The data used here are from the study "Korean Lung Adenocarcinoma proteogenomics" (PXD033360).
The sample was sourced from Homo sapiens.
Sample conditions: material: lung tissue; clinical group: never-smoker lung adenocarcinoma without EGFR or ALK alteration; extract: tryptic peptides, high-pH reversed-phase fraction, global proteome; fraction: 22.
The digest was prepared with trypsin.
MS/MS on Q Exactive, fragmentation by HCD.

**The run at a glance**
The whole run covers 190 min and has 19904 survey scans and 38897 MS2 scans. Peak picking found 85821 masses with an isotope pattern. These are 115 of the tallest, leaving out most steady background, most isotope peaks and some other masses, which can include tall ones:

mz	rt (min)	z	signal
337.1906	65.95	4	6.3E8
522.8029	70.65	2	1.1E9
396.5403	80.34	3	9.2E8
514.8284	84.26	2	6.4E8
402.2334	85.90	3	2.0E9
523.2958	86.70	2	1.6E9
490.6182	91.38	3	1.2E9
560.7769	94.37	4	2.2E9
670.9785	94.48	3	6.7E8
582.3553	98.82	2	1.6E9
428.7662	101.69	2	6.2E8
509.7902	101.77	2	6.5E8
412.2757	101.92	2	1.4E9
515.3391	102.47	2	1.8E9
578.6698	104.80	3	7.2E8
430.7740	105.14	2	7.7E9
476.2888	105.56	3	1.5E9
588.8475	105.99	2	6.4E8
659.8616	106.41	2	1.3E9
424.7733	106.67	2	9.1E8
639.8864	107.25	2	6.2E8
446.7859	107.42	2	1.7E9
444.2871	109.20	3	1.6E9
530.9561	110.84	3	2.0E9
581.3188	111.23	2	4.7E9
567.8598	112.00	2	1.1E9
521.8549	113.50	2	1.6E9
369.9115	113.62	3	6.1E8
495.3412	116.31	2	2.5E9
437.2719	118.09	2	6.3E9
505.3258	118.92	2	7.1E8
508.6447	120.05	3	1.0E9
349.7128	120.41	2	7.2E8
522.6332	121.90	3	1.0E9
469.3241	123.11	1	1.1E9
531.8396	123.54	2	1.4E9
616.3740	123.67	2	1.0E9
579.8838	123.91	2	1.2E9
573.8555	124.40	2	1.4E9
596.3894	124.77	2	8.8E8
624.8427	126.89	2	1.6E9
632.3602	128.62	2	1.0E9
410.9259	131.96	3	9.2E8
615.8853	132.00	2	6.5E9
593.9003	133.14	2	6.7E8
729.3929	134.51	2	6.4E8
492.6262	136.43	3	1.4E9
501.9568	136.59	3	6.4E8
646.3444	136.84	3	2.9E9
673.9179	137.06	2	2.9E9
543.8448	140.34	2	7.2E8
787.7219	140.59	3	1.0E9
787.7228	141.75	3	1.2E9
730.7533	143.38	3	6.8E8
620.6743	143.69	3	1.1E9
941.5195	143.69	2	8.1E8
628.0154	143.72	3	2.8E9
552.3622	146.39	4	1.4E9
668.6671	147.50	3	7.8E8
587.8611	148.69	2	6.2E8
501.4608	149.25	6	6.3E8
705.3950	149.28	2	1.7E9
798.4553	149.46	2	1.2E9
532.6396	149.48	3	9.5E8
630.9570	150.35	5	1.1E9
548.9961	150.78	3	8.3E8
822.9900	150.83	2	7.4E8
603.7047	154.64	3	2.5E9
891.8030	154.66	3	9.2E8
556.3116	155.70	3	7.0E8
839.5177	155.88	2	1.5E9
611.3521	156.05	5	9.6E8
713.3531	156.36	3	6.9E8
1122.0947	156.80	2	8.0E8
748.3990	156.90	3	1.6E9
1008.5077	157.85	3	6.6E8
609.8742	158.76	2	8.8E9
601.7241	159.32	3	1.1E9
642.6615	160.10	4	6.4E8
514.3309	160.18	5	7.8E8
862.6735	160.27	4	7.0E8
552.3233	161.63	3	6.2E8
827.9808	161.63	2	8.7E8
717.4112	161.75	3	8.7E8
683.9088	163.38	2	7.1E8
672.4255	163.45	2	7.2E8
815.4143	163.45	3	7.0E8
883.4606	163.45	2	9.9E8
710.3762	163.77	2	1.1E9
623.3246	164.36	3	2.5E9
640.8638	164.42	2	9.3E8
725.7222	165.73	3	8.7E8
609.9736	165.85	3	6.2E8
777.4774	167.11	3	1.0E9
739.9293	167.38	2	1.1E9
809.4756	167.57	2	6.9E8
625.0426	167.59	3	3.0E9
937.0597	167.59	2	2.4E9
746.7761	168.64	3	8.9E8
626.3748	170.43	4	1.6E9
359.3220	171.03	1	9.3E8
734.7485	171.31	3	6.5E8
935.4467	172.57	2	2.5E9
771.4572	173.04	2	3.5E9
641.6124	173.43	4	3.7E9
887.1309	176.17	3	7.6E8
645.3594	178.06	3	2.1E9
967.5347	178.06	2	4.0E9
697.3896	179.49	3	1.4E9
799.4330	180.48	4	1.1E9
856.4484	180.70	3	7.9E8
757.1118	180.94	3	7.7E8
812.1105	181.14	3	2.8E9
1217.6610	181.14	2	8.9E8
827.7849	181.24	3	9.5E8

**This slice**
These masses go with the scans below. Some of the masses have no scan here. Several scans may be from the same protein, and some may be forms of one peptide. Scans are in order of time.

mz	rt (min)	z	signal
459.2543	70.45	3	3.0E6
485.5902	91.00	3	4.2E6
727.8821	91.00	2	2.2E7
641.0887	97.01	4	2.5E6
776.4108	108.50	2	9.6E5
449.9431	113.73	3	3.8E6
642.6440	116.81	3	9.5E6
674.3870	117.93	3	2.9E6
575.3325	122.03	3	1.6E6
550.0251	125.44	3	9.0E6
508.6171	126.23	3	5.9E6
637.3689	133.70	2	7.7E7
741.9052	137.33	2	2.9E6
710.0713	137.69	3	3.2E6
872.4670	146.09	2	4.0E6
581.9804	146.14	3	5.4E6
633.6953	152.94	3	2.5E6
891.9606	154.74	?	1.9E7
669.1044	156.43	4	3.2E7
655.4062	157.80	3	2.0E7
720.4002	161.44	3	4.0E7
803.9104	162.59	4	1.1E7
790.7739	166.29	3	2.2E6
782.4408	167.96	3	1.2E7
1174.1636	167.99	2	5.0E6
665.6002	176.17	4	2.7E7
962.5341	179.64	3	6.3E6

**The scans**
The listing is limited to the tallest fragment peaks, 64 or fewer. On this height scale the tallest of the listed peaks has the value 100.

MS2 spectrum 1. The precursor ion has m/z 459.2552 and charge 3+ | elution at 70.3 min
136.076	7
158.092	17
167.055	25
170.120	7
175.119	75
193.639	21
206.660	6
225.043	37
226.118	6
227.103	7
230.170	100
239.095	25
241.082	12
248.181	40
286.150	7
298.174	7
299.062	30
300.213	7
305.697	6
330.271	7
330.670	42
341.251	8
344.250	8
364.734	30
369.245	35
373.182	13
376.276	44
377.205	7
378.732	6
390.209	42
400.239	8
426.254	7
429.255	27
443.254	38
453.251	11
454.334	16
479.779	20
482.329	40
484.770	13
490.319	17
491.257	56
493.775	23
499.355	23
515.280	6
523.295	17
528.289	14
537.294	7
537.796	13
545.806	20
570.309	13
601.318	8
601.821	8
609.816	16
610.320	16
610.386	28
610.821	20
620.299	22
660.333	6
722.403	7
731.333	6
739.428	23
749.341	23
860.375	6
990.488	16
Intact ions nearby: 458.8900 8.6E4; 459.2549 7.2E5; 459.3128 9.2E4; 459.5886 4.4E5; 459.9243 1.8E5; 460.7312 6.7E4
Fragment ions: y1 175.12, y3 390.21, y4 491.26, y5 620.30, y6 749.34, y8 990.49, b1++ 193.64, b2 499.36, b4++ 378.73, b5++ 443.25, b6++ 493.78, b7++ 537.29, b8++ 601.32, y1-NH3 158.09, y2-NH3 286.15, y3-NH3 373.18, y6-H2O 731.33, y7-NH3 860.38, b2-NH3 482.33, b3-NH3 610.39, b3-NH3++ 305.70, b4-NH3 739.43, b6-H2O++ 484.77, b7-H2O++ 528.29, p-H2O+++ 453.25, intact tag 230.17, b8++ 13C 601.82
Proposed sequence: [TMT6plex]-RLQEETSQR (99%)

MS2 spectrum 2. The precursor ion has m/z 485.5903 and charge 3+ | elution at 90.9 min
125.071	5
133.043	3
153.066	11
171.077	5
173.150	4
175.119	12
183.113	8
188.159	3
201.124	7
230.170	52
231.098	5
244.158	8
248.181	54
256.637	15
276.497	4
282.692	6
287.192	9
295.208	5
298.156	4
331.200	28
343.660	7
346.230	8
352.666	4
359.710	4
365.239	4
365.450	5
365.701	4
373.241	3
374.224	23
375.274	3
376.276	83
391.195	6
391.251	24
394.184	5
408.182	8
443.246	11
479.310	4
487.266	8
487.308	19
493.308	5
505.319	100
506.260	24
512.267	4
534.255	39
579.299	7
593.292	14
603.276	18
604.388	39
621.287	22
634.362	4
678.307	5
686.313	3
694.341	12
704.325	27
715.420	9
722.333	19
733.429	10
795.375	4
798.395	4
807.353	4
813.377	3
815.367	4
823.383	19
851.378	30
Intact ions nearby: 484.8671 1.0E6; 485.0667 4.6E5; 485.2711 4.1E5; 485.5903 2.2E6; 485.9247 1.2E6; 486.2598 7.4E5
Fragment ions: y1 376.28, y2 505.32, y3 604.39, y4 733.43, b1 287.19, b2 374.22, b3 534.26, b4 621.29, b5 722.33, b6 851.38, y2-H2O 487.31, y2-H2O++ 244.16, y4-H2O 715.42, b4-H2O 603.28, b5-H2O 704.33, a2 346.23, a3 506.26, a4 593.29, a5 694.34, a6 823.38, internal TE 231.10, imm C(cam) 133.04, intact tag 230.17
Proposed sequence: [TMT6plex]-GSC[Carbamidomethyl]STEVEK[TMT6plex] (99%)

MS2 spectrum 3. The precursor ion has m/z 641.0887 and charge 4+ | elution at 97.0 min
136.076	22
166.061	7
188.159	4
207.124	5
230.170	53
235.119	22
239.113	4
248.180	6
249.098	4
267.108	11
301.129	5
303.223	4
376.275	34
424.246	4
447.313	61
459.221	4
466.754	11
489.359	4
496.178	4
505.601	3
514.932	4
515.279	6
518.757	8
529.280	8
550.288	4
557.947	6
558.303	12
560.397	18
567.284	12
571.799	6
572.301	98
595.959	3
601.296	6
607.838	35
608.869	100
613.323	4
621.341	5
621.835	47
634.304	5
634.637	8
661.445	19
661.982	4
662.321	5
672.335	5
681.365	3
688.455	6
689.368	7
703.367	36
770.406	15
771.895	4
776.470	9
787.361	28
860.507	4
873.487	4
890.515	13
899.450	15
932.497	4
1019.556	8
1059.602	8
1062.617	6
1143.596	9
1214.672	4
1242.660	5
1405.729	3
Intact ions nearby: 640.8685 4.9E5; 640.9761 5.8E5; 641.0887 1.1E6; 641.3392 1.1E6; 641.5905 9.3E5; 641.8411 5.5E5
Fragment ions: y1 376.28, y2 447.31, y3 560.40, y4 661.45, y5 776.47, y6 890.52, y7 1019.56, b7 932.50, b7++ 466.75, b8++ 515.28, b9 1143.60, b9++ 572.30, b10 1242.66, b10++ 621.84, b11 1405.73, b11++ 703.37, b12++ 771.90, b12+++ 514.93, b13+++ 557.95, b14+++ 595.96, b15+++ 634.30, y6-NH3 873.49, b10-NH3++ 613.32, a10 1214.67, internal HE-CO 239.11, internal HE-H2O 249.10, internal HE 267.11, internal YH 301.13, internal HEND 496.18, imm Y 136.08, intact tag 230.17, b15+++ 13C 634.64
Proposed sequence: [TMT6plex]-RETTGTGPNVYHENDTIAK[TMT6plex] (99%)

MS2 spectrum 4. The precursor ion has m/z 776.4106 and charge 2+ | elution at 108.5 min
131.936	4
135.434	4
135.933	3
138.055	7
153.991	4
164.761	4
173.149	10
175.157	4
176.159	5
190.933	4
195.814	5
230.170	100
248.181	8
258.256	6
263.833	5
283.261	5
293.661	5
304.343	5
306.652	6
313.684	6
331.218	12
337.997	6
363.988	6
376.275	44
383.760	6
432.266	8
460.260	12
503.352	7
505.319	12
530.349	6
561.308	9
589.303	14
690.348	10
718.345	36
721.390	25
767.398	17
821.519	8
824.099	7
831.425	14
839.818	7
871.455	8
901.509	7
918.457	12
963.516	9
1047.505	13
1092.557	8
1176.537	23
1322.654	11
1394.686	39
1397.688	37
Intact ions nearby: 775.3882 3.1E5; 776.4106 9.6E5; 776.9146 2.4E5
Fragment ions: y1 376.28, y2 505.32, y4 721.39, y6 963.52, y7 1092.56, b1 331.22, b2 460.26, b3 589.30, b4 718.35, b5 831.43, b6 918.46, b7 1047.51, b8 1176.54, a2 432.27, a3 561.31, a4 690.35, p-H2O++ 767.40, intact tag 230.17
Proposed sequence: [TMT6plex]-TEEELSEEK[TMT6plex] (99%)

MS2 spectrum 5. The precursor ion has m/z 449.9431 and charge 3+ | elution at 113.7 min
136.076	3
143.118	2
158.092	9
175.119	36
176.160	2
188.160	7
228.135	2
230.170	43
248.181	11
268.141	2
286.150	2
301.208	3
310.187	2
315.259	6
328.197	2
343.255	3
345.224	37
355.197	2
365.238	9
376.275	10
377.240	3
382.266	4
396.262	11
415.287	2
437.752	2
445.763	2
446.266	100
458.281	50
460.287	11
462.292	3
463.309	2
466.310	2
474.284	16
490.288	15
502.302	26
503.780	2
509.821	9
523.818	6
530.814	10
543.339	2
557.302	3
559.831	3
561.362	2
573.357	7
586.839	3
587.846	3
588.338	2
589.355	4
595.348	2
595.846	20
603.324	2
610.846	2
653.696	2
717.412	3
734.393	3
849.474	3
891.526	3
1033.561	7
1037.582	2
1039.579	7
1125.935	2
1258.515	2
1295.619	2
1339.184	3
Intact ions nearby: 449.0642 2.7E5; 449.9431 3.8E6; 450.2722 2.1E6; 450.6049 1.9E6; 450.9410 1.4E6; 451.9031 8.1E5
Fragment ions: y1 175.12, y3 345.22, y5 557.30, b1 377.24, b3++ 396.26, b5++ 502.30, b6++ 530.81, y1-NH3 158.09, y3-NH3 328.20, intact tag 230.17
Proposed sequence: [TMT6plex]-FGK[TMT6plex]PDGLR (60%)

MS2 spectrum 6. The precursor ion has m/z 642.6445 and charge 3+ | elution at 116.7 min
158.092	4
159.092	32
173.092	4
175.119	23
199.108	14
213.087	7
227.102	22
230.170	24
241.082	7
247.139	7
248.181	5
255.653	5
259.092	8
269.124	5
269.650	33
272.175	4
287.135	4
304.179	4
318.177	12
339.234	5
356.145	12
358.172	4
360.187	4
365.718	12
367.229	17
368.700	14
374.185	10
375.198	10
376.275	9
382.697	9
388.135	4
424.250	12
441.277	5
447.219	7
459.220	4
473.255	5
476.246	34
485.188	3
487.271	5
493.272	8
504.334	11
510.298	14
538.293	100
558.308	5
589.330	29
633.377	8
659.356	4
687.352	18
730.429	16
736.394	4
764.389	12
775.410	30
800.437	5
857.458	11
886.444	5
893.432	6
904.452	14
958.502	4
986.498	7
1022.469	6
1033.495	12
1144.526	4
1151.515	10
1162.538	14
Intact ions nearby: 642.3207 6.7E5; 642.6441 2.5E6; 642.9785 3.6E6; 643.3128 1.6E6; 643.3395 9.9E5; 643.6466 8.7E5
Fragment ions: y1 175.12, y3 375.20, y4 476.25, y5 589.33, y6 775.41, y7 904.45, y8 1033.50, y9 1162.54, b1 367.23, b2 424.25, b3 538.29, b3++ 269.65, b4++ 318.18, b5 764.39, b5++ 382.70, b6 893.43, b6++ 447.22, b7 1022.47, b8 1151.52, y1-NH3 158.09, y2-NH3 287.14, y3-NH3 358.17, y4-NH3 459.22, y7-H2O 886.44, y9-H2O 1144.53, b5-NH3++ 374.19, a1 339.23, a3 510.30, a5 736.39, internal TA 173.09, internal PE-CO 199.11, internal PE 227.10, internal EE-H2O 241.08, internal EE 259.09, internal GNP 269.12, internal PEE 356.15, internal EEE 388.14, internal PEEE 485.19, imm W 159.09, intact tag 230.17
Proposed sequence: [TMT6plex]-HGNPEEEEWLTAER (99%)
Another precursor seems to contribute: [TMT6plex]-QEAELGEPDPEQK[TMT6plex], 3+, precursor 643.34. Ions: y1 376.28, b2 487.27, y2 504.33, b3 558.31, y3 633.38, b4 687.35, y4 730.43, b5 800.44, b6 857.46, b7 986.50

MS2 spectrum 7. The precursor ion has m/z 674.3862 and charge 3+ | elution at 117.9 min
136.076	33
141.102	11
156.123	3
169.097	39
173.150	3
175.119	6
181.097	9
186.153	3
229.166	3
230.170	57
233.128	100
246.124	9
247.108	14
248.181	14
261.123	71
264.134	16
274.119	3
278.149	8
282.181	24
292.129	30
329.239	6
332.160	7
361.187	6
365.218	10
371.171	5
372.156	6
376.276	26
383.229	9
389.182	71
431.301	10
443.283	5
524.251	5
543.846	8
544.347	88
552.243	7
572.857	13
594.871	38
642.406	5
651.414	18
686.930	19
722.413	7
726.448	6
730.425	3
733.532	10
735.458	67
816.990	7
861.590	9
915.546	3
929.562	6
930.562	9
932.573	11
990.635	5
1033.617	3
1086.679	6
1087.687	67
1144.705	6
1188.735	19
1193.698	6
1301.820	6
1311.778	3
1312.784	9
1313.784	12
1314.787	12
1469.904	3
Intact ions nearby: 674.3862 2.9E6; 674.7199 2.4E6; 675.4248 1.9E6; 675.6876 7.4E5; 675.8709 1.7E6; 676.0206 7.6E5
Fragment ions: y1 376.28, y2 733.53, y3 861.59, y3++ 431.30, y4 990.64, y5 1087.69, y5++ 544.35, y6 1188.74, y6++ 594.87, y7 1301.82, y7++ 651.41, y8++ 686.93, y9 1469.90, y9++ 735.46, y10++ 816.99, b2 261.12, b3 389.18, b4 552.24, y7-H2O++ 642.41, y9-H2O++ 726.45, b3-H2O 371.17, b3-NH3 372.16, a2 233.13, a3 361.19, a4 524.25, internal PA-CO 141.10, internal PA 169.10, internal YQ-CO 264.13, internal PAL 282.18, internal YQ 292.13, internal YPA 332.16, internal PALT 383.23, imm Y 136.08, intact tag 230.17
Proposed sequence: PYQYPALTPEQK[TMT6plex]K[TMT6plex] (99%)

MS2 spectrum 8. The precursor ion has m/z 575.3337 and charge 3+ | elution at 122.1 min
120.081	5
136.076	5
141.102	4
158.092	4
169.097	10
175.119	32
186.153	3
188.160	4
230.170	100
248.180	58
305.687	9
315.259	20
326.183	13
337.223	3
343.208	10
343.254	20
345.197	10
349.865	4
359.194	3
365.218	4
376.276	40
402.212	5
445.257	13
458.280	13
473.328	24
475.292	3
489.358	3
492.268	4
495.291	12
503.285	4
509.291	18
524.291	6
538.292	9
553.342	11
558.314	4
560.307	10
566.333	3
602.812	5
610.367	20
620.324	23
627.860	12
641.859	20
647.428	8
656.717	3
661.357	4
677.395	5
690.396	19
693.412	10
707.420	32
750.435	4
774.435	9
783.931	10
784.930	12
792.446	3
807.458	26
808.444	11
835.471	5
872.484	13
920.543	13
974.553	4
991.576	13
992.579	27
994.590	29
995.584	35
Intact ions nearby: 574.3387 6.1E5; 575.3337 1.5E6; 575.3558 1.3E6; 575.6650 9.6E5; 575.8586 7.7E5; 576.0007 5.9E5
Fragment ions: y1 175.12, y3 343.21, y6 610.37, y6++ 305.69, y7 707.42, y8 835.47, y9 991.58, y12++ 690.40, b1 345.20, b2 492.27, b3 620.32, b5++ 445.26, b6++ 509.29, b9++ 641.86, y1-NH3 158.09, y3-NH3 326.18, y9-NH3 974.55, b5-NH3 872.48, internal PPAV 365.22, imm F 120.08, intact tag 230.17
Proposed sequence: [TMT6plex]-DFQLRQPPAVPAR (99%)

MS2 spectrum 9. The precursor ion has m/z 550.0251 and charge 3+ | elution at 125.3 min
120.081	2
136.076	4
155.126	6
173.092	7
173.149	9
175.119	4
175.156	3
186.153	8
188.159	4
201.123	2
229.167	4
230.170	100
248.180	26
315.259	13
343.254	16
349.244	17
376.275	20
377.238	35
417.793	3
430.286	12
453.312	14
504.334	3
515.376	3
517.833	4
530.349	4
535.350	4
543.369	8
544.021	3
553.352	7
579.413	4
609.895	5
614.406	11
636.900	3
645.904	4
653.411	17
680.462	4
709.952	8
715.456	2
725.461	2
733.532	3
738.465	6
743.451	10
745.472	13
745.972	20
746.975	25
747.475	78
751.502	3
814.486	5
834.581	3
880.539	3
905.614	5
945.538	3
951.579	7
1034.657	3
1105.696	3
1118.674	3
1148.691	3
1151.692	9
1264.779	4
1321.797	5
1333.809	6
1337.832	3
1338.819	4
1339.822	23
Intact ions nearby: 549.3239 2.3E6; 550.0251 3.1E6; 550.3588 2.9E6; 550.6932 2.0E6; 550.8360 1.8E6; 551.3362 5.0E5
Fragment ions: y1 376.28, y2 733.53, y3 834.58, y3++ 417.79, y4 905.61, y4++ 453.31, y5 1034.66, y5++ 517.83, y6 1105.70, y6++ 553.35, y7++ 609.90, y8++ 653.41, b1 343.25, b2 430.29, b3 543.37, b4 614.41, b5 743.45, b6 814.49, b8++ 636.90, a1 315.26, a3 515.38, a5 715.46, p-H2O+++ 544.02, internal ATK[TMT6plex] 530.35, intact tag 230.17
Proposed sequence: [TMT6plex]-LSLAEATK[TMT6plex]K[TMT6plex] (99%)

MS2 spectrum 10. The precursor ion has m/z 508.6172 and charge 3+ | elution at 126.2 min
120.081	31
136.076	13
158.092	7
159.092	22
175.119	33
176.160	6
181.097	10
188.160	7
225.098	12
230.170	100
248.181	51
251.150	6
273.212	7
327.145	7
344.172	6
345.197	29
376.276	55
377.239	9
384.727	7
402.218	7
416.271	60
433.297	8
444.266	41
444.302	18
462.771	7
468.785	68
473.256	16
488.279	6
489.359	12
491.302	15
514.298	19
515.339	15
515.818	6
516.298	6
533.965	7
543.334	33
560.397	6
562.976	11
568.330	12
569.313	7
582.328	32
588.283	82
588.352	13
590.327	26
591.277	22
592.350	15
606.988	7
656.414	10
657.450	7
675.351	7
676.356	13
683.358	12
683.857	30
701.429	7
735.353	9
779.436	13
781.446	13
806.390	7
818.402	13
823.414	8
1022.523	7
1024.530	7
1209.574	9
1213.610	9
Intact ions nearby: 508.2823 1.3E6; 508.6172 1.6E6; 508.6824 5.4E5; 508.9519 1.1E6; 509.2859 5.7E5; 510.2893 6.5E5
Fragment ions: y1 175.12, y5++ 468.79, y8++ 590.33, b1 345.20, b2 402.22, b3 473.26, b4 588.28, b5 735.35, b6 806.39, b7++ 582.33, y1-NH3 158.09, y2-NH3 344.17, y3-NH3 701.43, imm F 120.08, imm W 159.09, intact tag 230.17
Proposed sequence: [TMT6plex]-DGADFAK[TMT6plex]WR (99%)

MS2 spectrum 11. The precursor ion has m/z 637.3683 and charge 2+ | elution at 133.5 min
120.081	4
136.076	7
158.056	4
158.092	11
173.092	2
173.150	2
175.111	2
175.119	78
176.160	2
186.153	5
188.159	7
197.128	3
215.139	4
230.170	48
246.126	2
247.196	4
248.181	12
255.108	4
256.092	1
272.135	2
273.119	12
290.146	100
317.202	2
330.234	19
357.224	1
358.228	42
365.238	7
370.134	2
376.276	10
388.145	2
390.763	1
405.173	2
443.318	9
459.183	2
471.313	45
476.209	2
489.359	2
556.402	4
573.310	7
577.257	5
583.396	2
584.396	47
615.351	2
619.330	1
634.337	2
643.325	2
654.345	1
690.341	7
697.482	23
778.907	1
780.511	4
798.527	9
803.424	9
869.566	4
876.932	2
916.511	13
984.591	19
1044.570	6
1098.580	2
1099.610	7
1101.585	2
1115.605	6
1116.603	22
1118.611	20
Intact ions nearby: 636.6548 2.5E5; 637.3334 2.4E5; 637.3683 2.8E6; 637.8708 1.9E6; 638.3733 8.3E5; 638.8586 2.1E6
Fragment ions: y1 175.12, y2 290.15, y3 405.17, y4 476.21, y5 577.26, y6 690.34, y7 803.42, y8 916.51, b1 358.23, b2 471.31, b3 584.40, b4 697.48, b5 798.53, b6 869.57, b7 984.59, b8 1099.61, y1-NH3 158.09, y2-H2O 272.14, y2-NH3 273.12, y3-NH3 388.15, y4-NH3 459.18, b5-H2O 780.51, a1 330.23, a2 443.32, a3 556.40, internal TA 173.09, internal LT-H2O 197.13, internal LT 215.14, intact tag 230.17
Proposed sequence: [TMT6plex]-QLLLTADDR (99%)

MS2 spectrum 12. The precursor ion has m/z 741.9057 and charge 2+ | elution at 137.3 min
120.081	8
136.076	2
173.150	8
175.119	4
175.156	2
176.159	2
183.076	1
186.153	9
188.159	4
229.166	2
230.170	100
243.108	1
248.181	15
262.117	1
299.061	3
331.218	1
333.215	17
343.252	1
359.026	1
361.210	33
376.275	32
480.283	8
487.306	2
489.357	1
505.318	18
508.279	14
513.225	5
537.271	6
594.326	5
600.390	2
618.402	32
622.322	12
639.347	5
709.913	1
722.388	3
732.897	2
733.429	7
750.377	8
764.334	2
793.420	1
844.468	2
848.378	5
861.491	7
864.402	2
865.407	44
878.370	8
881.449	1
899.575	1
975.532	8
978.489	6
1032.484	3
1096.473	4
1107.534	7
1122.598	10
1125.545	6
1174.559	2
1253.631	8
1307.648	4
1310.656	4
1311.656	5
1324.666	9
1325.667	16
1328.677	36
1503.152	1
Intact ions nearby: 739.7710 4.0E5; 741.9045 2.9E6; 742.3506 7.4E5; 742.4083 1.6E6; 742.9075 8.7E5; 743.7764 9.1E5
Fragment ions: y1 376.28, y2 505.32, y3 618.40, y4 733.43, y5 861.49, y6 975.53, y7 1122.60, b1 361.21, b2 508.28, b3 622.32, b4 750.38, b5 865.41, b6 978.49, b7 1107.53, y2-H2O 487.31, y3-H2O 600.39, y5-NH3 844.47, b5-NH3 848.38, a1 333.22, a2 480.28, a3 594.33, a4 722.39, p-H2O++ 732.90, internal NQ 243.11, internal FN 262.12, imm F 120.08, intact tag 230.17
Proposed sequence: [TMT6plex]-MFNQDIEK[TMT6plex] (99%)

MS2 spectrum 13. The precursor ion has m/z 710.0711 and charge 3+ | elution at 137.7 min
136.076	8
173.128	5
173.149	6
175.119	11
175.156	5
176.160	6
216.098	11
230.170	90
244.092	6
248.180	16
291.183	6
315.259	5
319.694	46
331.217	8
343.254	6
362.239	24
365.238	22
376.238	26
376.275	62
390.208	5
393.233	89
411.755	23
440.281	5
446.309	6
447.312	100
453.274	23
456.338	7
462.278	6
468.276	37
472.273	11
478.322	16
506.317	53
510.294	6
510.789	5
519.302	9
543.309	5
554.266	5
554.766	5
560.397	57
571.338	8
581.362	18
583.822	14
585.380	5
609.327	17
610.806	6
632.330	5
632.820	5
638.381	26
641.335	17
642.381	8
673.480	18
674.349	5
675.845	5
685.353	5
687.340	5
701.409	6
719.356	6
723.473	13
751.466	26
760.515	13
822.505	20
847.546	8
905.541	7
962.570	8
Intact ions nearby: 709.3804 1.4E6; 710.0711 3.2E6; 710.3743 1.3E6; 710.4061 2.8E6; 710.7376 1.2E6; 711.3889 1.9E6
Fragment ions: y1 376.28, y2 447.31, y3 560.40, y4 673.48, y5 760.52, y6 847.55, y7 962.57, b1 331.22, b2 468.28, b3 581.36, b3++ 291.18, b4 638.38, b4++ 319.69, b5 751.47, b5++ 376.24, b6 822.51, b6++ 411.76, b7++ 462.28, b8++ 519.30, b9++ 583.82, b10++ 641.34, b7-H2O 905.54, b7-H2O++ 453.27, b8-H2O++ 510.29, b8-NH3++ 510.79, b10-H2O++ 632.33, b10-NH3++ 632.82, b11-H2O++ 675.85, b12-H2O++ 719.36, a2 440.28, a5 723.47, internal TN 216.10, internal NE 244.09, intact tag 230.17
Proposed sequence: [TMT6plex]-THLGLATNEDSSLLAK[TMT6plex] (99%)

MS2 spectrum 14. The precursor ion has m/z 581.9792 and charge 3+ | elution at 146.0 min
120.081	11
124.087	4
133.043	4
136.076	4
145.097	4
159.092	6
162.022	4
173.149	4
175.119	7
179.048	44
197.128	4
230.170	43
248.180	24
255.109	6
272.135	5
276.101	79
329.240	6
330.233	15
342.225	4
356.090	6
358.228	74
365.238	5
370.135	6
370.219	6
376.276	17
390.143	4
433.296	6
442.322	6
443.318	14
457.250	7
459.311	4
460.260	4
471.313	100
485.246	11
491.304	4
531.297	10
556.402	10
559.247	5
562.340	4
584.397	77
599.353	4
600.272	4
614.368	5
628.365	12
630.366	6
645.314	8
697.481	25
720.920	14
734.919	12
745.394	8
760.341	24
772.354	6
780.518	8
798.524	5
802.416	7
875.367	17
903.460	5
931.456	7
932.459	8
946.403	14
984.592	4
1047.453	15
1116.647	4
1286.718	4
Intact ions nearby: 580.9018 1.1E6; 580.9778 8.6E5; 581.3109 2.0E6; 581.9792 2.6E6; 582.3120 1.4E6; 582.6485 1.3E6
Compared with scan 11, the neutral mass is about 470.19 Da heavier. Shared peaks include scan 11's b1, b2, b3, b4, b5 and b7. Moved by the same mass: that scan's y1 to 645.31 (y5 here), y2 to 760.34 (y6 here), y3 to 875.37 (y7 here), y4 to 946.40 (y8 here), y5 to 1047.45 (y9 here).
Fragment ions: y1 179.05, y2 276.10, y3 390.14, y5 645.31, y6 760.34, y7 875.37, y8 946.40, y9 1047.45, b1 358.23, b2 471.31, b3 584.40, b4 697.48, b5 798.52, b7 984.59, b9++ 628.37, b11++ 734.92, b5-H2O 780.52, a1 330.23, a2 443.32, a3 556.40, internal DR 272.14, internal RVN 370.22, internal DRVN 485.25, imm C(cam) 133.04, intact tag 230.17
Proposed sequence: [TMT6plex]-QLLLTADDRVNPC[Carbamidomethyl] (99%)

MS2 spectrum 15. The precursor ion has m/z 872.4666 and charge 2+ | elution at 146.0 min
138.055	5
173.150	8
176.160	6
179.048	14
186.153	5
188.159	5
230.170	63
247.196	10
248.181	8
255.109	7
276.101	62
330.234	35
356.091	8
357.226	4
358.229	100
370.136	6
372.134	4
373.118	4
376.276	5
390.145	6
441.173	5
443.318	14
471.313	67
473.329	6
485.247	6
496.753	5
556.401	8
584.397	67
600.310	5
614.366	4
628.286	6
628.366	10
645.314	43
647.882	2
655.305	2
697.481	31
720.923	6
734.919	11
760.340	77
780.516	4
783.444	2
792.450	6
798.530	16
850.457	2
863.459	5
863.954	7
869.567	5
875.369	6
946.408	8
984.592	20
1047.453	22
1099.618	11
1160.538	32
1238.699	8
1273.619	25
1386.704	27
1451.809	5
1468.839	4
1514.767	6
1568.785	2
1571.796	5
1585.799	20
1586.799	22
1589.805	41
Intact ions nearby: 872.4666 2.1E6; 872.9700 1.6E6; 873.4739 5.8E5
Same neutral mass as scan 14, at another charge and at about the same time. Shared peaks include that scan's y1, y2, y3, y5, y6, y7, y8 and y9.
Fragment ions: y1 179.05, y2 276.10, y3 390.15, y5 645.31, y6 760.34, y7 875.37, y8 946.41, y9 1047.45, y10 1160.54, y11 1273.62, y12 1386.70, b1 358.23, b2 471.31, b3 584.40, b4 697.48, b5 798.53, b6 869.57, b7 984.59, b8 1099.62, b9++ 628.37, b11 1468.84, b11++ 734.92, b12++ 783.44, y3-H2O 372.13, y3-NH3 373.12, y5-NH3 628.29, b5-H2O 780.52, b9-NH3 1238.70, b11-NH3 1451.81, a1 330.23, a2 443.32, a3 556.40, p-H2O++ 863.46, p-NH3++ 863.95, internal DRVN 485.25, intact tag 230.17
Proposed sequence: [TMT6plex]-QLLLTADDRVNPC[Carbamidomethyl] (99%)

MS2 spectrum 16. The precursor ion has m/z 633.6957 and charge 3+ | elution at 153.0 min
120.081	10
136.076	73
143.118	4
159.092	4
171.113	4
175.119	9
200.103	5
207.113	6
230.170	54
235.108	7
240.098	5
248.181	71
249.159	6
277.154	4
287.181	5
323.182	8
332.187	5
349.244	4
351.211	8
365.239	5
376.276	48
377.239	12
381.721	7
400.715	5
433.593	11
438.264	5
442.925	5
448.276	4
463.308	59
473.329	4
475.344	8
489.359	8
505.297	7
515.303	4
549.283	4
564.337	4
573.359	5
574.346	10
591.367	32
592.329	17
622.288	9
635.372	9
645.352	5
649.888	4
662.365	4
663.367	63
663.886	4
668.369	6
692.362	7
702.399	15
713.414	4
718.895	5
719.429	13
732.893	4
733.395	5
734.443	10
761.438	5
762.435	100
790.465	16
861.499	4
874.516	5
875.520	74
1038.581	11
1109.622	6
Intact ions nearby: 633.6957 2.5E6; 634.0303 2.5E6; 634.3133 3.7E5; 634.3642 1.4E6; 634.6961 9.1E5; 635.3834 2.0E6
Fragment ions: y1 376.28, y2 463.31, y3 591.37, y4 719.43, y5 790.47, y6 861.50, b1 377.24, b2 505.30, b3 592.33, b4 663.37, b5 762.44, b6 875.52, b7 1038.58, b8 1109.62, y3-H2O 573.36, y3-NH3 574.35, y3-H2O++ 287.18, y4-NH3 702.40, y4-H2O++ 351.21, b4-H2O 645.35, a1 349.24, a3 564.34, a4 635.37, a5 734.44, internal AV-CO 143.12, internal AV 171.11, internal AQ 200.10, internal YA-CO 207.11, internal YA 235.11, internal LY-CO 249.16, internal LY 277.15, imm F 120.08, imm Y 136.08, intact tag 230.17
Proposed sequence: [TMT6plex]-FQSAVLYAAQQSK[TMT6plex] (99%)

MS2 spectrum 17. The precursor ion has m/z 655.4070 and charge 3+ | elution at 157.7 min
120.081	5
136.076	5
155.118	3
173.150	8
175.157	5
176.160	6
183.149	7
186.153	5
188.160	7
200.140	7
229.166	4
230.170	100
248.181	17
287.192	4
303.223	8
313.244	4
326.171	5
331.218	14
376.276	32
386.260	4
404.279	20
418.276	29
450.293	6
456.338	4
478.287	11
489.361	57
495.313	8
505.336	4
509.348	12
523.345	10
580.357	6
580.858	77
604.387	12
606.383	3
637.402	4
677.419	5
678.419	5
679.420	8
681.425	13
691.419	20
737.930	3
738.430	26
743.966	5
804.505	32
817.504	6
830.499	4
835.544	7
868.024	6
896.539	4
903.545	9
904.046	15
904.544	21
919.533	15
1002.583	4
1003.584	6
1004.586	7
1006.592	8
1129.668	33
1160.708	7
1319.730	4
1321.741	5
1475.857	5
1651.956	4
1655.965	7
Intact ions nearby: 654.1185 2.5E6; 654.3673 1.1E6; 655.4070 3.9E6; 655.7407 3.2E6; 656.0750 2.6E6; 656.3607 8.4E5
Fragment ions: y1 376.28, y2 489.36, y3 604.39, y4 691.42, y5 804.51, y6 919.53, y8 1129.67, y9++ 743.97, y10++ 817.50, b1 331.22, b2 478.29, b3 835.54, b3++ 418.28, b5++ 523.35, b6 1160.71, b6++ 580.86, b7++ 637.40, b9 1475.86, b9++ 738.43, a1 303.22, a2 450.29, internal PID 326.17, internal FK[TMT6plex] 505.34, imm F 120.08, intact tag 230.17
Proposed sequence: [TMT6plex]-TFK[TMT6plex]PIDLSDLK[TMT6plex] (99%)

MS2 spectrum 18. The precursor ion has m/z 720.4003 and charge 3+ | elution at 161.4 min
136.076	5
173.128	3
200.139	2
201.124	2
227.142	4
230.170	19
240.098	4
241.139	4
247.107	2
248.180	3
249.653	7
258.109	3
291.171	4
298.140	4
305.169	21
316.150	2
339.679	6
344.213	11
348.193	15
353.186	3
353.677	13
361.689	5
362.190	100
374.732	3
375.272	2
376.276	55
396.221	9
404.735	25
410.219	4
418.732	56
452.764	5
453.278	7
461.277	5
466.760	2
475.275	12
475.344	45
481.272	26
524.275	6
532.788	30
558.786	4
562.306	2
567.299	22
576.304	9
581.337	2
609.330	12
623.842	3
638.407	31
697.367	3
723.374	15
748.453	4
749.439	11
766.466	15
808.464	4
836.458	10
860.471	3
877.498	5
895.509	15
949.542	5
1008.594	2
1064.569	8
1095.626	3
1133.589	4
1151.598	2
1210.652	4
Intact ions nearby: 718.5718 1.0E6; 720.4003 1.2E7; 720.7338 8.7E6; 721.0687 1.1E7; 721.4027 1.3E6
Fragment ions: y1 376.28, y2 475.34, y3 638.41, y4 766.47, y5 895.51, y6 1008.59, y7 1095.63, y8 1210.65, b1 344.21, b2 481.27, b2++ 241.14, b3 609.33, b3++ 305.17, b4 723.37, b4++ 362.19, b5 836.46, b5++ 418.73, b6 949.54, b6++ 475.28, b7 1064.57, b7++ 532.79, b8 1151.60, b8++ 576.30, b10++ 697.37, y4-H2O 748.45, y4-NH3 749.44, y5-H2O 877.50, b4-H2O++ 353.19, b4-NH3++ 353.68, b5-NH3++ 410.22, b6-NH3++ 466.76, b7-NH3++ 524.28, b8-H2O 1133.59, b8-H2O++ 567.30, b9-H2O++ 623.84, a2 453.28, a3 581.34, a5 808.46, internal SL-CO 173.13, internal SL 201.12, internal EQ-H2O 240.10, internal EQ 258.11, internal LDS-H2O 298.14, internal LDS 316.15, imm Y 136.08, intact tag 230.17
Proposed sequence: [TMT6plex]-NHQNLLDSLEQYVK[TMT6plex] (99%)

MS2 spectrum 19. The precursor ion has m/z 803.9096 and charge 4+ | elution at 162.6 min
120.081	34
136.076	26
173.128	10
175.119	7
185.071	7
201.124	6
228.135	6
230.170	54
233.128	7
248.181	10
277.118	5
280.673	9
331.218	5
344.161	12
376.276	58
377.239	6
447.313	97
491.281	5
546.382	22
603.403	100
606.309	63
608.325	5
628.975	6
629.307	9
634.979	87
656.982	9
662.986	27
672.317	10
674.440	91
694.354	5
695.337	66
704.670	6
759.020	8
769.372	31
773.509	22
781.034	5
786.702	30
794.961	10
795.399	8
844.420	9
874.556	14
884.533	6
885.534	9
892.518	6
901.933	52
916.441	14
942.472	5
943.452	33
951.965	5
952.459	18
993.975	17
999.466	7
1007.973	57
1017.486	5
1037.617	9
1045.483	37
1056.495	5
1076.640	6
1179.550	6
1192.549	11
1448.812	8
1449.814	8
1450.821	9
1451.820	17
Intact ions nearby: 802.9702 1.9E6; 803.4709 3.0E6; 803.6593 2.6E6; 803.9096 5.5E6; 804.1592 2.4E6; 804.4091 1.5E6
Fragment ions: y1 376.28, y2 447.31, y3 546.38, y4 603.40, y5 674.44, y6 773.51, y7 874.56, y8 1037.62, b1 377.24, b2 491.28, b3 606.31, b4 769.37, b5 916.44, b6 1045.48, b7 1192.55, b11++ 844.42, b12++ 901.93, a6 1017.49, internal TV-CO 173.13, internal TV 201.12, internal VAG 228.14, internal FE 277.12, imm F 120.08, imm Y 136.08, intact tag 230.17
Proposed sequence: [TMT6plex]-FNDYFEFPRELDM[Oxidation]EPYTVAGVAK[TMT6plex] (99%)

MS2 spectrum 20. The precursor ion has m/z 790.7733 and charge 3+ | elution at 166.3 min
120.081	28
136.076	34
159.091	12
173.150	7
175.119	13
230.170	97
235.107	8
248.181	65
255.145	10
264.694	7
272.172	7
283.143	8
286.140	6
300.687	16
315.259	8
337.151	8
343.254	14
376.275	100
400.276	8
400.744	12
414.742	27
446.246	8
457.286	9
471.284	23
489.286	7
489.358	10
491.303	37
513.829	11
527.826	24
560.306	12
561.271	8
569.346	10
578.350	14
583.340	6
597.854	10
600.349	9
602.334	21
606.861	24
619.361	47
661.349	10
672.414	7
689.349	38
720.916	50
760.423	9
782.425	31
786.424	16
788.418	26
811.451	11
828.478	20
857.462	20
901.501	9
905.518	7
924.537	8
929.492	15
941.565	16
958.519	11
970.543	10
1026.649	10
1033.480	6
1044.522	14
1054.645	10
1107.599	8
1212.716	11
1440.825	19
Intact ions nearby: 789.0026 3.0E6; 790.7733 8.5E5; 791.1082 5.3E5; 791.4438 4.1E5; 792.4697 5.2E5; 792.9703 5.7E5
Fragment ions: y1 376.28, y2 491.30, y3 619.36, y4 782.43, y5 929.49, y6 1044.52, b3++ 300.69, b5 828.48, b5++ 414.74, b6 941.57, b6++ 471.28, b7 1054.65, b7++ 527.83, b8++ 578.35, b9 1212.72, b9++ 606.86, b11 1440.83, b11++ 720.92, y3-NH3 602.33, b3-NH3 583.34, b5-NH3 811.45, b6-NH3 924.54, b8-H2O++ 569.35, b9-H2O++ 597.85, a7 1026.65, internal GLD 286.14, imm F 120.08, imm Y 136.08, intact tag 230.17
Proposed sequence: [TMT6plex]-VRDVELLTGLDFYQDK[TMT6plex] isolated at M+1 (99%)

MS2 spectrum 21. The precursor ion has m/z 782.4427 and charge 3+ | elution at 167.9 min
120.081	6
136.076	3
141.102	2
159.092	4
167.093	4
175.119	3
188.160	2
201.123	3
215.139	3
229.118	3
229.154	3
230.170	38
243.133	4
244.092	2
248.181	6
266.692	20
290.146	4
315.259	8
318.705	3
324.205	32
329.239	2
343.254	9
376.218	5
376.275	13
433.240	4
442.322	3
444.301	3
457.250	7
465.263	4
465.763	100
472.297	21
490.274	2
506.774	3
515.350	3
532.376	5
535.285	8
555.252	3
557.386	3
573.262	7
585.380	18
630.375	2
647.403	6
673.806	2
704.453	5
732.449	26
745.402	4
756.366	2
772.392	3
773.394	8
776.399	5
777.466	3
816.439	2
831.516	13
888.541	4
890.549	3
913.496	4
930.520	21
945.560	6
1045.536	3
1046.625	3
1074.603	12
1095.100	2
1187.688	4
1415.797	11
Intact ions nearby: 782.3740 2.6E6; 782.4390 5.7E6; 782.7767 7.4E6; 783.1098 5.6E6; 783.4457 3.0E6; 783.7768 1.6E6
Fragment ions: y1 376.28, y2 532.38, y2++ 266.69, y3 647.40, y3++ 324.21, y6 930.52, y6++ 465.76, b1 343.25, b2 472.30, b3 585.38, b4 732.45, b5 831.52, b6 888.54, b7 945.56, b8 1074.60, b9 1187.69, b11 1415.80, y2-NH3 515.35, y3-NH3 630.38, y4-NH3 745.40, y5-NH3 816.44, y6-NH3 913.50, y6-NH3++ 457.25, a1 315.26, a2 444.30, a3 557.39, a4 704.45, internal ID-CO 201.12, internal EL-CO 215.14, internal ID 229.12, internal EL 243.13, internal GGE 244.09, internal PADDR 555.25, imm F 120.08, intact tag 230.17
Proposed sequence: [TMT6plex]-IELFVGGELIDPADDRK[TMT6plex] (99%)

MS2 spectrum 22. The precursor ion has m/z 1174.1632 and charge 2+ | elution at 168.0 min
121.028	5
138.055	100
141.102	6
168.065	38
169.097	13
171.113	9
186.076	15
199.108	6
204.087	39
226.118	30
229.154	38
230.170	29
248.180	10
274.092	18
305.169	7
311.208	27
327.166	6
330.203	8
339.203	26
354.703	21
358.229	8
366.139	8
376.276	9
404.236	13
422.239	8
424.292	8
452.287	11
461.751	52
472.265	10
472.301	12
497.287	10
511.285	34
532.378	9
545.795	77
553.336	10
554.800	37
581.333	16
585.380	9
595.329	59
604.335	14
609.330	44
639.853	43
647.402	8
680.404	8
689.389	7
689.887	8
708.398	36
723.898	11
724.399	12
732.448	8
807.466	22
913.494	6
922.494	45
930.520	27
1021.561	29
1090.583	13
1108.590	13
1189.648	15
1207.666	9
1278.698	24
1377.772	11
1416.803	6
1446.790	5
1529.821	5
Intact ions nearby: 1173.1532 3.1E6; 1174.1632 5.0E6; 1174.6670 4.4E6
Fragment ions: y1 376.28, y2 532.38, y3 647.40, y6 930.52, b2 472.30, b3 585.38, b4 732.45, y6-NH3 913.49, intact tag 230.17
Proposed sequence: [TMT6plex]-IELFVGGELIDPADDRK[TMT6plex] isolated at M+2 (70%)

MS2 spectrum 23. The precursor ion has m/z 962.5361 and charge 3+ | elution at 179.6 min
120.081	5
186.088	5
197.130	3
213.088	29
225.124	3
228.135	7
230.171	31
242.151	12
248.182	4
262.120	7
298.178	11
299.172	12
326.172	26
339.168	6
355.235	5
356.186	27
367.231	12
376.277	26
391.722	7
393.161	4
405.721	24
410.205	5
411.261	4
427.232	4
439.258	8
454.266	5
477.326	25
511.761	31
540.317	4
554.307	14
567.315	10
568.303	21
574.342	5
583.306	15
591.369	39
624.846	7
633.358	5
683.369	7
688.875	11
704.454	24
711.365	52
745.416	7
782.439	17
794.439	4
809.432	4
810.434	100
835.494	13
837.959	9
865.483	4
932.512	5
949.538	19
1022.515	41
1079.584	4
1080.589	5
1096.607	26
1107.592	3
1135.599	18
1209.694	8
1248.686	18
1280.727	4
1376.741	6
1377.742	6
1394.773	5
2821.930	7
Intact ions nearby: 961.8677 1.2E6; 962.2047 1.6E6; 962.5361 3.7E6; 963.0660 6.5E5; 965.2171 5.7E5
Fragment ions: y1 376.28, y2 477.33, y3 591.37, y4 704.45, y5 835.49, y6 949.54, y7 1096.61, y8 1209.69, y9 1280.73, y10 1394.77, b1 367.23, b2 454.27, b3 583.31, b4 711.37, b4++ 356.19, b5 810.43, b5++ 405.72, b7 1022.52, b7++ 511.76, b8 1135.60, b8++ 568.30, b9 1248.69, b9++ 624.85, b10 1376.74, b10++ 688.88, b11++ 745.42, b13++ 837.96, y3-NH3 574.34, y6-NH3 932.51, y7-NH3 1079.58, y10-NH3 1377.74, a4 683.37, a5 782.44, internal NA 186.09, internal VP 197.13, internal PD 213.09, internal QV 228.14, internal LQ 242.15, internal FN 262.12, internal LNA 299.17, internal PDI 326.17, internal ILQ 355.24, internal FNM 393.16, internal QLNA 427.23, internal PDIL 439.26, internal PDILQ 567.32, imm F 120.08, intact tag 230.17, y7-NH3 13C 1080.59
Proposed sequence: [TMT6plex]-HSEQVPDILQLNAIFNMLNTK[TMT6plex] isolated at M+2 (99%)

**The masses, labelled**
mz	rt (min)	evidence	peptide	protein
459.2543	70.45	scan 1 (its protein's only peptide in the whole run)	[TMT6plex]-RLQEETSQR	PHLDB2 (rests on one peptide)
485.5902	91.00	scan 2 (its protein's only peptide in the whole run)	[TMT6plex]-GSC[Carbamidomethyl]STEVEK[TMT6plex]	ATP6V1G1 (rests on one peptide)
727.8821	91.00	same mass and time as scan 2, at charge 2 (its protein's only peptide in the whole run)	[TMT6plex]-GSC[Carbamidomethyl]STEVEK[TMT6plex]	ATP6V1G1 (rests on one peptide)
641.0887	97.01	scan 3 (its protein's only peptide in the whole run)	[TMT6plex]-RETTGTGPNVYHENDTIAK[TMT6plex]	VPS26B (rests on one peptide)
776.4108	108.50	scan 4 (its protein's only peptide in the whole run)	[TMT6plex]-TEEELSEEK[TMT6plex]	MICAL3 (rests on one peptide)
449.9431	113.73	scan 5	[TMT6plex]-FGK[TMT6plex]PDGLR (uncertain)	ZDHHC5, if the peptide is right
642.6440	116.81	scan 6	[TMT6plex]-HGNPEEEEWLTAER	USP9X
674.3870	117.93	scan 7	PYQYPALTPEQK[TMT6plex]K[TMT6plex]	ALDOA
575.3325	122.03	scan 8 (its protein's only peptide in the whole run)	[TMT6plex]-DFQLRQPPAVPAR	DAB2 (rests on one peptide)
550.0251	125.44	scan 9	[TMT6plex]-LSLAEATK[TMT6plex]K[TMT6plex]	MX2
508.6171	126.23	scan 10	[TMT6plex]-DGADFAK[TMT6plex]WR	ALDOA (or a close relative)
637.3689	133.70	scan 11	[TMT6plex]-QLLLTADDR	ALDOA
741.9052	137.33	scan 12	[TMT6plex]-MFNQDIEK[TMT6plex]	MX2
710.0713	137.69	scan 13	[TMT6plex]-THLGLATNEDSSLLAK[TMT6plex]	ZDHHC5
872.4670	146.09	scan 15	[TMT6plex]-QLLLTADDRVNPC[Carbamidomethyl]	ALDOA
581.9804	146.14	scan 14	[TMT6plex]-QLLLTADDRVNPC[Carbamidomethyl]	ALDOA
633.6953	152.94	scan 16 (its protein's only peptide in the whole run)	[TMT6plex]-FQSAVLYAAQQSK[TMT6plex]	MANBA (rests on one peptide)
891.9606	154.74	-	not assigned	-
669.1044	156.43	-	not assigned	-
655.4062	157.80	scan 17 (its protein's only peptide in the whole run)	[TMT6plex]-TFK[TMT6plex]PIDLSDLK[TMT6plex]	MCRIP1 (rests on one peptide)
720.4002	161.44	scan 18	[TMT6plex]-NHQNLLDSLEQYVK[TMT6plex]	USP9X
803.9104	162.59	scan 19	[TMT6plex]-FNDYFEFPRELDM[Oxidation]EPYTVAGVAK[TMT6plex]	USP9X
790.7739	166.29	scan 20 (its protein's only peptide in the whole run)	[TMT6plex]-VRDVELLTGLDFYQDK[TMT6plex] isolated at M+1	ENPP3 (rests on one peptide)
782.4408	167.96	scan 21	[TMT6plex]-IELFVGGELIDPADDRK[TMT6plex]	USP9X
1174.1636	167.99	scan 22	[TMT6plex]-IELFVGGELIDPADDRK[TMT6plex] isolated at M+2 (uncertain)	USP9X, if the peptide is right
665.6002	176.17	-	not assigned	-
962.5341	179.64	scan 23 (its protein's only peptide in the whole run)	[TMT6plex]-HSEQVPDILQLNAIFNMLNTK[TMT6plex] isolated at M+2	CASP1 (rests on one peptide)

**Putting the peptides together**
- Scans 6, 18, 19 and 21: 4 peptides of Ubiquitin carboxyl-terminal hydrolase 9X (USP9X, Q93008). These scans cover residues 372-385, 932-948, 1746-1759 and 1812-1834 of its 2554 residues. Scan 22 may belong here too.
- Scans 7, 10, 11, 14 and 15: 4 peptides of Fructose-bisphosphate aldolase A (ALDOA, P04075). These scans cover residues 2-14, 61-73 and 141-149 of its 364 residues. 1 of the peptides could also come from a close relative.
- Scans 9 and 12: 2 peptides of Interferon-induced GTP-binding protein Mx2 (MX2, P20592). These scans cover residues 337-345 and 428-435 of its 715 residues.